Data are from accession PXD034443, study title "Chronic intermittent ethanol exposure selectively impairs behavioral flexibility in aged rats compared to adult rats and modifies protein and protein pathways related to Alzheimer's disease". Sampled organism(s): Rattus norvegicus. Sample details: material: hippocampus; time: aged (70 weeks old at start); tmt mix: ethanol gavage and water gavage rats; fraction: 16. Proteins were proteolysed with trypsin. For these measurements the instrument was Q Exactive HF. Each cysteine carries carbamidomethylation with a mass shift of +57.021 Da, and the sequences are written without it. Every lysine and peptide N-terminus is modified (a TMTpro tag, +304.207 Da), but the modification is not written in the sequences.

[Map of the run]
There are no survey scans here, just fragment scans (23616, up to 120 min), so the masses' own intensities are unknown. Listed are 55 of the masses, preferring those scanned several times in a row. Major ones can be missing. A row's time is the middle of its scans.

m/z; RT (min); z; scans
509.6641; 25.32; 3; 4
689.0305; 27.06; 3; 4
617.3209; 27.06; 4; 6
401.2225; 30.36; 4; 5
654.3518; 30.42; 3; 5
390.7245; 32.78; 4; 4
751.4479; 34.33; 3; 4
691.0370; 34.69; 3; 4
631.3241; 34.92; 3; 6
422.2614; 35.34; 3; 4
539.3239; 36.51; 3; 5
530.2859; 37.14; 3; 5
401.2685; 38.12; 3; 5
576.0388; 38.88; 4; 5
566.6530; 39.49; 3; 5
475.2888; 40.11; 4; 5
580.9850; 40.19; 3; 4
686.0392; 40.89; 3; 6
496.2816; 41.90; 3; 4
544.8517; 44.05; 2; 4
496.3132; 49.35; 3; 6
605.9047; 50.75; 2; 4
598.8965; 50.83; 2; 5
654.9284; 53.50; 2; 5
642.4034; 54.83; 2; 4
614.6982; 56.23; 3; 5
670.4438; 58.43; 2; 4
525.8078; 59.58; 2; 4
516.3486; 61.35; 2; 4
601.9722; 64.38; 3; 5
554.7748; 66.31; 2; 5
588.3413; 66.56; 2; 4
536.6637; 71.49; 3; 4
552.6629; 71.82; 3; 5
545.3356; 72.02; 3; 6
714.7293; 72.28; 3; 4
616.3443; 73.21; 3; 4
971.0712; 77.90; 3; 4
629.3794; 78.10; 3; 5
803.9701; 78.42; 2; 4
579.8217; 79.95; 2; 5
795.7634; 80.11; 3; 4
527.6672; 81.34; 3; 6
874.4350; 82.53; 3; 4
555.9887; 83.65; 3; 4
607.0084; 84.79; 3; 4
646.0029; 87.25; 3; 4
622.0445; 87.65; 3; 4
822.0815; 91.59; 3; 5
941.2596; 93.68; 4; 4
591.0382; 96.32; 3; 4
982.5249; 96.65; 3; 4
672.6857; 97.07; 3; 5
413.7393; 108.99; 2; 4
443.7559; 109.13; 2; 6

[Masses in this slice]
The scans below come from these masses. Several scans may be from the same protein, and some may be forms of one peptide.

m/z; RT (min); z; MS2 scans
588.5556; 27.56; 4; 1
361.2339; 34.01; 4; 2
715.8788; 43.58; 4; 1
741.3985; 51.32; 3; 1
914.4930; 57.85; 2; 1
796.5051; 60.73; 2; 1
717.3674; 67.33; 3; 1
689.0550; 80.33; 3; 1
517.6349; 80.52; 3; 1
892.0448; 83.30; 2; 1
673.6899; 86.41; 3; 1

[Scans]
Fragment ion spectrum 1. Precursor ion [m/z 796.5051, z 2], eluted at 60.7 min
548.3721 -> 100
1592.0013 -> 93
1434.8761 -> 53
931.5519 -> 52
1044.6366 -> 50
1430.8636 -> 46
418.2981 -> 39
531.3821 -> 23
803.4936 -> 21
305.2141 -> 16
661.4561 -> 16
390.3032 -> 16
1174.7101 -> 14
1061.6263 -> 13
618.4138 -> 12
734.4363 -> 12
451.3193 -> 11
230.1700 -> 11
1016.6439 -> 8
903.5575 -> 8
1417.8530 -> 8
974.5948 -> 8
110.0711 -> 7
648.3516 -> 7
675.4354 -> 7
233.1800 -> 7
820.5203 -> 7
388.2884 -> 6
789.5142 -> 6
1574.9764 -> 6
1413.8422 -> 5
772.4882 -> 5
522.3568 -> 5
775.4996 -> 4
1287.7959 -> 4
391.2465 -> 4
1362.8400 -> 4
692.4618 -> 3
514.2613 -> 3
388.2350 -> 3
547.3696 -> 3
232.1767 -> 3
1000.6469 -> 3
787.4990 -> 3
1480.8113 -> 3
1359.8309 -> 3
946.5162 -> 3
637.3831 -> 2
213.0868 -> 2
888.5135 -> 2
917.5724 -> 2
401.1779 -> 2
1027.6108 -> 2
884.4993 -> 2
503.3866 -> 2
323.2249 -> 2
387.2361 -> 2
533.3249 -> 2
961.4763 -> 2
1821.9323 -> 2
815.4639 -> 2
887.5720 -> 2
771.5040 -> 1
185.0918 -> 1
Peptide candidates:
1) IISGQQLPK: 99%
From: 1-phosphatidylinositol 4,5-bisphosphate phosphodiesterase delta-1 (Plcd1, P10688)
Assigned peaks:
y1: 451.3193
y2: 548.3721
y3: 661.4561
y4: 789.5142
y5: 917.5724
y6: 974.5948
y7: 1061.6263
y8: 1174.7101
b1: 418.2981
b2: 531.3821
b3: 618.4138
b4: 675.4354
b5: 803.4936
b6: 931.5519
b7: 1044.6366
y4-H2O: 771.5040
y4-NH3: 772.4882
b7-NH3: 1027.6108
a1: 390.3032
a2: 503.3866
a5: 775.4996
a6: 903.5575
a7: 1016.6439
p-H2O^2+: 787.4990
p: 1592.0013
internal SGQQ: 401.1779
cleaved tag: 305.2141

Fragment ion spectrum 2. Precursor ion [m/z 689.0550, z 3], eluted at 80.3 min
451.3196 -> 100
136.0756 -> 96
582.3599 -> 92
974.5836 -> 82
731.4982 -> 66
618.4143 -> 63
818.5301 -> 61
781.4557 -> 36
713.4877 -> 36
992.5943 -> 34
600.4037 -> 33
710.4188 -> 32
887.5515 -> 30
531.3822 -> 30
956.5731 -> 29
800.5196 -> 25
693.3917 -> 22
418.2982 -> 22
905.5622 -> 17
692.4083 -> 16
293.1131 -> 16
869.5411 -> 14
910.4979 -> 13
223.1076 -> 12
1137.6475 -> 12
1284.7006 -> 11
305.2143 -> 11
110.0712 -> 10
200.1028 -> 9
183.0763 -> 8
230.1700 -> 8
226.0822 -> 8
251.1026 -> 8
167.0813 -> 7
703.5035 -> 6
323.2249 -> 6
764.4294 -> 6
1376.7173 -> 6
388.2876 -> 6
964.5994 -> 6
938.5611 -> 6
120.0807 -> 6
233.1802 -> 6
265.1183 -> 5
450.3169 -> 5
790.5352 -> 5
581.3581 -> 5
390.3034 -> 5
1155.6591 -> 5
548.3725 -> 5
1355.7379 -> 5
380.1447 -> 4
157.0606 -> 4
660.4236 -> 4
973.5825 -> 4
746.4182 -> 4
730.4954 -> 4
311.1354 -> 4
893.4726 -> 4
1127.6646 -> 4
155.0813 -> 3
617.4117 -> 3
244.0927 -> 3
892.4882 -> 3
Peptide candidates:
1) LLSLSSSYEAQMK: 99%
From: E3 ubiquitin-protein ligase HACE1 (Hace1, D3ZBM7)
Assigned peaks:
y1: 451.3196
y2: 582.3599
y3: 710.4188
y4: 781.4557
y5: 910.4979
b1: 418.2982
b2: 531.3822
b3: 618.4143
b4: 731.4982
b5: 818.5301
b6: 905.5622
b7: 992.5943
b8: 1155.6591
b9: 1284.7006
b10: 1355.7379
y3-H2O: 692.4083
y3-NH3: 693.3917
y4-NH3: 764.4294
y5-H2O: 892.4882
y5-NH3: 893.4726
b3-H2O: 600.4037
b4-H2O: 713.4877
b5-H2O: 800.5196
b6-H2O: 887.5515
b7-H2O: 974.5836
b8-H2O: 1137.6475
a1: 390.3034
a4: 703.5035
a5: 790.5352
a7: 964.5994
a8: 1127.6646
internal AQ: 200.1028
internal SY-CO: 223.1076
internal SY: 251.1026
internal YE-CO: 265.1183
internal YE: 293.1131
internal SYE: 380.1447
Imm-Y: 136.0756
cleaved tag: 305.2143

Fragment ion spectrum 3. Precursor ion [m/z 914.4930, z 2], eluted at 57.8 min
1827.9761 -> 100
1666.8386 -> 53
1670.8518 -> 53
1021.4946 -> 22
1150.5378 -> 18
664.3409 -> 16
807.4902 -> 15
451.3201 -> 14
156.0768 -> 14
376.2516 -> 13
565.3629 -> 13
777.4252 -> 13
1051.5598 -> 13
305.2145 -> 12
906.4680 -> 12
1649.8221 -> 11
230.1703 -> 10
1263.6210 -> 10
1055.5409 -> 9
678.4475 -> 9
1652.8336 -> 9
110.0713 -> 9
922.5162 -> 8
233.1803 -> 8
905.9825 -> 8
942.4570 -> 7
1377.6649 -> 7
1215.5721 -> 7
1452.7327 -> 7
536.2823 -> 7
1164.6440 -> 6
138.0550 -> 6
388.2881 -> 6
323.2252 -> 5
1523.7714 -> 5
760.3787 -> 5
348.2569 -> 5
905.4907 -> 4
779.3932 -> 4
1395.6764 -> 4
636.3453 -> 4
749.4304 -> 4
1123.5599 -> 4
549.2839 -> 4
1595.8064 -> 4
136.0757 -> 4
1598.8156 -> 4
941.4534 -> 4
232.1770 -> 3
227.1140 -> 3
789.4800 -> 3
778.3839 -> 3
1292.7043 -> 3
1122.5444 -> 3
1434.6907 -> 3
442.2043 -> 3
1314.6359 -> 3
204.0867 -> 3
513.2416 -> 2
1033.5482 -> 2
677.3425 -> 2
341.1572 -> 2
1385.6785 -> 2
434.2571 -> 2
Peptide candidates:
1) ACQIEDELNK: 99%
From: Sodium-dependent neutral amino acid transporter B(0)AT2 (Slc6a15, Q08469)
Assigned peaks:
y1: 451.3201
y2: 565.3629
y3: 678.4475
y4: 807.4902
y5: 922.5162
y6: 1051.5598
y7: 1164.6440
y8: 1292.7043
y9: 1452.7327
b1: 376.2516
b2: 536.2823
b3: 664.3409
b4: 777.4252
b5: 906.4680
b6: 1021.4946
b7: 1150.5378
b8: 1263.6210
b9: 1377.6649
y4-H2O: 789.4800
y6-H2O: 1033.5482
a1: 348.2569
a3: 636.3453
a4: 749.4304
a7: 1122.5444
p-H2O^2+: 905.4907
p-NH3^2+: 905.9825
p: 1827.9761
cleaved tag: 305.2145

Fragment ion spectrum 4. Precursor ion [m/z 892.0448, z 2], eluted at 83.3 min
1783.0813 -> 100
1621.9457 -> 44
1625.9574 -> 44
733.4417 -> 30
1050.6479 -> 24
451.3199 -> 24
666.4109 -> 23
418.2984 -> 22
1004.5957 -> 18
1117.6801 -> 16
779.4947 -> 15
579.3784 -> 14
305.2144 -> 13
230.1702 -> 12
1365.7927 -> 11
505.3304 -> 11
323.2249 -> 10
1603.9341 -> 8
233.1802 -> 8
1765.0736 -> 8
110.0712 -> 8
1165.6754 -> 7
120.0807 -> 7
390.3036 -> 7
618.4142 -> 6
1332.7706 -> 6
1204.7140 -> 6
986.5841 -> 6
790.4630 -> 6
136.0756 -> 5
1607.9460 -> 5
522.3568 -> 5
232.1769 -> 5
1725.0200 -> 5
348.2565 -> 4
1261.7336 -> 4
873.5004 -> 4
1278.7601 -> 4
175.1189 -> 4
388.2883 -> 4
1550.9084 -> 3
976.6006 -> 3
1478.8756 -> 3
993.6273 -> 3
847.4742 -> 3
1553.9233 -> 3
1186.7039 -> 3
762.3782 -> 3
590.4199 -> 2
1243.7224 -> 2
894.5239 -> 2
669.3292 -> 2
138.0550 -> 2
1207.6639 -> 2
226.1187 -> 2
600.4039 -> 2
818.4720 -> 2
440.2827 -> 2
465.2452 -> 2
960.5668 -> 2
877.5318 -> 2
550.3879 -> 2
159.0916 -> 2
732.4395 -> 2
Peptide candidates:
1) LSLN(+0.98)GTLLSGAK: 99%
From: Isoform 2 of Synaptotagmin-7 (Syt7, Q62747-2)
Assigned peaks:
y1: 451.3199
y2: 522.3568
y3: 579.3784
y4: 666.4109
y5: 779.4947
y7: 993.6273
y8: 1050.6479
y9: 1165.6754
y10: 1278.7601
y11: 1365.7927
b1: 418.2984
b2: 505.3304
b3: 618.4142
b4: 733.4417
b5: 790.4630
b7: 1004.5957
b8: 1117.6801
b9: 1204.7140
b10: 1261.7336
b11: 1332.7706
y7-NH3: 976.6006
b3-H2O: 600.4039
b6-H2O: 873.5004
b7-H2O: 986.5841
b9-H2O: 1186.7039
b10-H2O: 1243.7224
a1: 390.3036
a3: 590.4199
p: 1783.0813
cleaved tag: 305.2144

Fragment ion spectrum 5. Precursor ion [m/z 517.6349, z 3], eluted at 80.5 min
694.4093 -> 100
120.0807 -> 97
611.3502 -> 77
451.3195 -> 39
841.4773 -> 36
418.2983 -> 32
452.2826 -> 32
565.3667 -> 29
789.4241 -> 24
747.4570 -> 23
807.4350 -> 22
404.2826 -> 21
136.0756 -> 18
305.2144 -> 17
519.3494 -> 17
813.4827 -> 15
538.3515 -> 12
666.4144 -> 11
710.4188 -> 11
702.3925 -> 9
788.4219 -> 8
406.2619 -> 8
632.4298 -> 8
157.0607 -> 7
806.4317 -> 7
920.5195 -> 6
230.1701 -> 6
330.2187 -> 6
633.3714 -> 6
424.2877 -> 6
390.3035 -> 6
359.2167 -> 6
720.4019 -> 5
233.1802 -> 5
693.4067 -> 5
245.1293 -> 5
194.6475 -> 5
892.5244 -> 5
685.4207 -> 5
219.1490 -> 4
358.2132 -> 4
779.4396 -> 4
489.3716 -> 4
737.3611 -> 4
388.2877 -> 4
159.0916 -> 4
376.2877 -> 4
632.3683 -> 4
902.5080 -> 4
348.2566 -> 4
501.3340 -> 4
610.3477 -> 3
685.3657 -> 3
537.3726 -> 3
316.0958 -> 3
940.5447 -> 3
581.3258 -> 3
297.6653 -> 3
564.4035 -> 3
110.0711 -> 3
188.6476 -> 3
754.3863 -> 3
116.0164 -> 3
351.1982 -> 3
Peptide candidates:
1) FIEFVCK: 99%
From: E3 ubiquitin-protein ligase HACE1 (Hace1, D3ZBM7)
Assigned peaks:
y1: 451.3195
y2: 611.3502
y3: 710.4188
b1: 452.2826
b2: 565.3667
b3: 694.4093
b4: 841.4773
b5: 940.5447
y2-NH3^2+: 297.6653
a1: 424.2877
a2: 537.3726
a3: 666.4144
a4: 813.4827
Imm-F: 120.0807
cleaved tag: 305.2144

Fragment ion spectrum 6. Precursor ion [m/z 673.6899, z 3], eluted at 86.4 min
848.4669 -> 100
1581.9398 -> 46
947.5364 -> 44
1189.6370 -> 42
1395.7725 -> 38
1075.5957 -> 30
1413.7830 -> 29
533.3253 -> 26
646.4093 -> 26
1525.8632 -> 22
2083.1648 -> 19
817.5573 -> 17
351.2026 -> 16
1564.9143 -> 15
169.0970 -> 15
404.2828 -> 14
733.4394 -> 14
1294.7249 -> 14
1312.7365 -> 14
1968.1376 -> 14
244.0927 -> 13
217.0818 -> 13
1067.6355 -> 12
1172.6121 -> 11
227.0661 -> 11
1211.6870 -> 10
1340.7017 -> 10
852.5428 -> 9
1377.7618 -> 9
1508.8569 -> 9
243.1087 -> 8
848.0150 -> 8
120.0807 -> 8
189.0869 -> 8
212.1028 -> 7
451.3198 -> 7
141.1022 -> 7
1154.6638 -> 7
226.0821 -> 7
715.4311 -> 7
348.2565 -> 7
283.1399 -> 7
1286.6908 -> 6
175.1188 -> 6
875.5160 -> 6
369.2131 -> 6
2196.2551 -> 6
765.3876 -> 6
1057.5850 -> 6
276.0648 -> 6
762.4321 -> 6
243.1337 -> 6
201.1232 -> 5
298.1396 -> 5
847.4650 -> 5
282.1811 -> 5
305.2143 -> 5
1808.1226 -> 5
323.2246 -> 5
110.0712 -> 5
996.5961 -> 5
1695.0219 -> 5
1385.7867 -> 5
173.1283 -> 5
Peptide candidates:
1) VELSDVQNPAISISEN: 99%
From: Very-long-chain (3R)-3-hydroxyacyl-CoA dehydratase (Hacd3, A6J5D7)
Assigned peaks:
b1: 404.2828
b2: 533.3253
b3: 646.4093
b4: 733.4394
b5: 848.4669
b6: 947.5364
b7: 1075.5957
b8: 1189.6370
b9: 1286.6908
y2-H2O: 244.0927
b4-H2O: 715.4311
b7-H2O: 1057.5850
b8-NH3: 1172.6121
b10-NH3: 1340.7017
internal PA-CO: 141.1022
internal PA: 169.0970
internal LS-CO: 173.1283
internal SE-CO: 189.0869
internal LS: 201.1232
internal NP: 212.1028
internal SE: 217.0818
internal QN: 243.1087
internal EL: 243.1337
internal PAI: 282.1811
internal NPA: 283.1399
internal PAIS: 369.2131
cleaved tag: 305.2143

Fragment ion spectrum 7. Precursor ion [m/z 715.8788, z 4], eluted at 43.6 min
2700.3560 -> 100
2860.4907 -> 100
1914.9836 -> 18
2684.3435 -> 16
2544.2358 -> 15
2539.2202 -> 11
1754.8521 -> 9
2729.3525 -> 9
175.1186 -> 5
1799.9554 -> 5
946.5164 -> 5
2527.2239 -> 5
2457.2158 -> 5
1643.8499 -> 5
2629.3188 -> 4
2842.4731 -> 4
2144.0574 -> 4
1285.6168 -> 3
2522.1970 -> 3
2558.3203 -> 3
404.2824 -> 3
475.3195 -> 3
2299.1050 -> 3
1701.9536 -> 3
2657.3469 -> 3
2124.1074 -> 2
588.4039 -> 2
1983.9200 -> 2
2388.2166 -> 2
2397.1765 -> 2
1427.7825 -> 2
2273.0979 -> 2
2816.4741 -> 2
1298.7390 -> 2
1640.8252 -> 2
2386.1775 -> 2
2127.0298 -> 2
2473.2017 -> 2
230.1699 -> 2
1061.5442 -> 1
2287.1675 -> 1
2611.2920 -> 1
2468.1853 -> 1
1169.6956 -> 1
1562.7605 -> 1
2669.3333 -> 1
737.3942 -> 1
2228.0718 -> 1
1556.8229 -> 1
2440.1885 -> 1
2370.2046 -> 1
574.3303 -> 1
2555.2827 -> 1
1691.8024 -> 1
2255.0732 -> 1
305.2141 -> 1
Peptide candidates:
1) VALENDDRSEEEKYTAVQR: 99%
From: Ataxin 2 (Atxn2, A0A8I6GHJ9)
Assigned peaks:
y1: 175.1186
y5: 574.3303
y6: 737.3942
y7: 1169.6956
y8: 1298.7390
y9: 1427.7825
y10: 1556.8229
y11: 1643.8499
y12: 1799.9554
y13: 1914.9836
y15: 2144.0574
y16: 2273.0979
y17: 2386.1775
y18: 2457.2158
b1: 404.2824
b2: 475.3195
b3: 588.4039
b6: 946.5164
b7: 1061.5442
b11: 1562.7605
b12: 1691.8024
b13: 2124.1074
b14: 2287.1675
b15: 2388.2166
b17: 2558.3203
y15-NH3: 2127.0298
y16-H2O: 2255.0732
y18-NH3: 2440.1885
b15-H2O: 2370.2046
b18-NH3: 2669.3333
p: 2860.4907
cleaved tag: 305.2141

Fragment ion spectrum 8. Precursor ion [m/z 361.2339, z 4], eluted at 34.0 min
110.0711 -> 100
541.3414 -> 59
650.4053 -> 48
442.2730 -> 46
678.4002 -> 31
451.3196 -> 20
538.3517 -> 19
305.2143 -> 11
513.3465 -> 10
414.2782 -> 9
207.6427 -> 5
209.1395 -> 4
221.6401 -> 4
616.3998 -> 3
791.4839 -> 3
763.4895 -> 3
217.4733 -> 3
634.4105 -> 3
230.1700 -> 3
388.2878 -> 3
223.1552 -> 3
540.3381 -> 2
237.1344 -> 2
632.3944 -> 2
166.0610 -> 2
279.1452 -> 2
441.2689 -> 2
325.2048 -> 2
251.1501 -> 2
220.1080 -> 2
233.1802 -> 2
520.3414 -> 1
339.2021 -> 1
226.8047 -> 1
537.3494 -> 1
Peptide candidates:
1) HVHLLSK: 99%
From: 1-phosphatidylinositol 4,5-bisphosphate phosphodiesterase delta-1 (Plcd1, P10688)
Assigned peaks:
y1: 451.3196
y2: 538.3517
b1: 442.2730
b1^2+: 221.6401
b2: 541.3414
b3: 678.4002
b3^3+: 226.8047
b4: 791.4839
y2-H2O: 520.3414
y3-NH3: 634.4105
a1: 414.2782
a2: 513.3465
a3: 650.4053
a4: 763.4895
internal VH-CO: 209.1395
internal HL-CO: 223.1552
internal VH: 237.1344
internal HL: 251.1501
Imm-H: 110.0711
cleaved tag: 305.2143

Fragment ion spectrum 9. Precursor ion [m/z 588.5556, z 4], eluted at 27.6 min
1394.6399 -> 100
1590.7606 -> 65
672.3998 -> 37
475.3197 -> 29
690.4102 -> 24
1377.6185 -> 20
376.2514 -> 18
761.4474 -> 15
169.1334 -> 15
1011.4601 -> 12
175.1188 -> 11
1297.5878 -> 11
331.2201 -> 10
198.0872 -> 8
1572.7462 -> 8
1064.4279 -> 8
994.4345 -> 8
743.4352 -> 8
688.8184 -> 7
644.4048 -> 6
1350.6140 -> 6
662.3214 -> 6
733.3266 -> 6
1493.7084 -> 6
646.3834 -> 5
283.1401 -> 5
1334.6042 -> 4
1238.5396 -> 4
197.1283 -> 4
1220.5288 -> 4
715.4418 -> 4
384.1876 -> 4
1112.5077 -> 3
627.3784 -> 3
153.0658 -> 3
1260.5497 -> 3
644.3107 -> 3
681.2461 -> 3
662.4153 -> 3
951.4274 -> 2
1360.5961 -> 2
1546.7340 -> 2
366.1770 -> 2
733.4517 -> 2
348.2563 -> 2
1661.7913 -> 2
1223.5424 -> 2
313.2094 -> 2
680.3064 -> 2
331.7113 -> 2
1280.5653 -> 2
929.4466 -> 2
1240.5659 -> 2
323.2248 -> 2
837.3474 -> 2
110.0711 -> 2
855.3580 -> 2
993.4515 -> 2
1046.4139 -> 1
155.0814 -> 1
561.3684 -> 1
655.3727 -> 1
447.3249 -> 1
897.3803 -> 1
Peptide candidates:
1) AVNTAPVPGQTPHDESDRR: 99%
From: Isoform 2 of Synaptotagmin-7 (Syt7, Q62747-2) (or a close relative)
Assigned peaks:
y1: 175.1188
y2: 331.2201
y5: 662.3214
y8: 1011.4601
y9: 1112.5077
y10: 1240.5659
y11: 1297.5878
y12: 1394.6399
y13: 1493.7084
y14: 1590.7606
y15: 1661.7913
b1: 376.2514
b2: 475.3197
b4: 690.4102
b5: 761.4474
y2-H2O: 313.2094
y5-H2O: 644.3107
y7-NH3: 897.3803
y8-H2O: 993.4515
y8-NH3: 994.4345
y10-NH3: 1223.5424
y11-NH3: 1280.5653
y12-NH3: 1377.6185
y12-H2O^2+: 688.8184
y14-H2O: 1572.7462
b4-H2O: 672.3998
b5-H2O: 743.4352
a1: 348.2563
a2: 447.3249
a3: 561.3684
a4: 662.4153
a5: 733.4517
internal PG: 155.0814
internal PV-CO: 169.1334
internal PV: 197.1283
internal PGQ: 283.1401
internal NTAP: 384.1876
internal PHDESD: 681.2461
Imm-H: 110.0711

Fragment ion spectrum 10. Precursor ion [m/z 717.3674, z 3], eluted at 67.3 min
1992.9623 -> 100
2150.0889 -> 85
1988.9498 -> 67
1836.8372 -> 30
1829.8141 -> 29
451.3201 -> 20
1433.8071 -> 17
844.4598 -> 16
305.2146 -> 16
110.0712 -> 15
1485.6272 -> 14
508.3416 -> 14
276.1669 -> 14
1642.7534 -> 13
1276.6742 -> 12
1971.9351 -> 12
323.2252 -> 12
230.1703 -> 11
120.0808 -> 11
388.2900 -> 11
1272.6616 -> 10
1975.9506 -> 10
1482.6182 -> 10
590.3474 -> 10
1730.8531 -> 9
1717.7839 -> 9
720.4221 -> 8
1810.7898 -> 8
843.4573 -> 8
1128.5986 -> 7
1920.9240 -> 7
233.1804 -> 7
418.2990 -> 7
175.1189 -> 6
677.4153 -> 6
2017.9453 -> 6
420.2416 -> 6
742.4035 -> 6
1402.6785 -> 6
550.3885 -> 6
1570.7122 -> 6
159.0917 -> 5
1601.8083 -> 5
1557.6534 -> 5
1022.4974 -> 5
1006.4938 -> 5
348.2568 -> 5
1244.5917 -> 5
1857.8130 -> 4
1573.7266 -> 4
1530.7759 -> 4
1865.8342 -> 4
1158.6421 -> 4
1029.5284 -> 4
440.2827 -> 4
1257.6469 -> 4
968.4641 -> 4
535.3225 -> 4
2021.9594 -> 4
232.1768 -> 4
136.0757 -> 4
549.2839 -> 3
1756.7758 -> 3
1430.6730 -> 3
Peptide candidates: none found

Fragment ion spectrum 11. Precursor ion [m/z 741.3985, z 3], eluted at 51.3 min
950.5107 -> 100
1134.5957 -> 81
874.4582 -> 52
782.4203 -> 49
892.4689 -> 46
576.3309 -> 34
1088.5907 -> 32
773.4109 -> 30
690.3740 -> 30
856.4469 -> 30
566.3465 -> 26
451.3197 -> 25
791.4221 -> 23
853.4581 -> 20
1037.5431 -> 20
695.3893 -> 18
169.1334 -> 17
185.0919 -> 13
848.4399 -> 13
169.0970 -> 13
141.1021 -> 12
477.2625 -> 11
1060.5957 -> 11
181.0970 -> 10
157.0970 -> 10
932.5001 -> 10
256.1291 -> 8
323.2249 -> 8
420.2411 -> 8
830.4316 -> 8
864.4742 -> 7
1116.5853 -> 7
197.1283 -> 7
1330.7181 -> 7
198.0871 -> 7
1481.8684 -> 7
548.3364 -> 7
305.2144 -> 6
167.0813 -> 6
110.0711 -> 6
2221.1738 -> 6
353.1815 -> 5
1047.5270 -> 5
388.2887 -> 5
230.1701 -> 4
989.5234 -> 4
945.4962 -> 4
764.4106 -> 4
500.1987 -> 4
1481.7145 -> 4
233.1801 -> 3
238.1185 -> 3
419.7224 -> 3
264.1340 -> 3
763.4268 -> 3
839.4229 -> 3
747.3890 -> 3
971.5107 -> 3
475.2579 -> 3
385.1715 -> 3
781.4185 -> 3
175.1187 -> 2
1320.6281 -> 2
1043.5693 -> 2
Peptide candidates:
1) DGVNTTPVPSPASEDK: 99%
From: Mono-ADP ribosylhydrolase 2 (Macrod2, A0A8I5ZYG2)
Assigned peaks:
y1: 451.3197
y2: 566.3465
y3: 695.3893
y4: 782.4203
y5: 853.4581
y6: 950.5107
y7: 1037.5431
y8: 1134.5957
y10: 1330.7181
b1: 420.2411
b2: 477.2625
b3: 576.3309
b4: 690.3740
b5: 791.4221
b6: 892.4689
b7: 989.5234
b8: 1088.5907
y4-H2O: 764.4106
y6-H2O: 932.5001
y8-H2O: 1116.5853
b5-H2O: 773.4109
b6-H2O: 874.4582
b7-H2O: 971.5107
a3: 548.3364
a5: 763.4268
a6: 864.4742
a8: 1060.5957
internal PA-CO: 141.1021
internal GV: 157.0970
internal PS-H2O: 167.0813
internal PA: 169.0970
internal PV-CO: 169.1334
internal PS: 185.0919
internal PV: 197.1283
internal SPA-H2O: 238.1185
internal SPA: 256.1291
internal PSPA: 353.1815
internal PASE: 385.1715
internal PASED: 500.1987
cleaved tag: 305.2144

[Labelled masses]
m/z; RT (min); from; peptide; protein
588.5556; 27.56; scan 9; AVNTAPVPGQTPHDESDRR; Syt7 (or a close relative)
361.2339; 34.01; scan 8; HVHLLSK; Plcd1
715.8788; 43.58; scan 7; VALENDDRSEEEKYTAVQR; Atxn2
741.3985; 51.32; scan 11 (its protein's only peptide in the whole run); DGVNTTPVPSPASEDK; Macrod2 (rests on one peptide)
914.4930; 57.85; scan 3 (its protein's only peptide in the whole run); ACQIEDELNK; Slc6a15 (rests on one peptide)
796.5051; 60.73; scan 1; IISGQQLPK; Plcd1
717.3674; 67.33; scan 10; not assigned; -
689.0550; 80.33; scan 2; LLSLSSSYEAQMK; Hace1
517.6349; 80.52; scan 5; FIEFVCK; Hace1
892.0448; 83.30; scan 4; LSLN(+0.98)GTLLSGAK; Syt7
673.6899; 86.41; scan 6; VELSDVQNPAISISEN; Hacd3

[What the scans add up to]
- Scans 1 and 8: 2 peptides of 1-phosphatidylinositol 4,5-bisphosphate phosphodiesterase delta-1 (Plcd1, P10688). These scans cover residues 635-643 and 732-738 of its 756 residues.
- Scans 2 and 5: 2 peptides of E3 ubiquitin-protein ligase HACE1 (Hace1, D3ZBM7). These scans cover residues 306-318 and 476-482 of its 909 residues.
- Scans 4 and 9: 2 peptides of Isoform 2 of Synaptotagmin-7 (Syt7, Q62747-2). These scans cover residues 113-124 and 363-381 of its 687 residues. 1 of the peptides could also come from a close relative.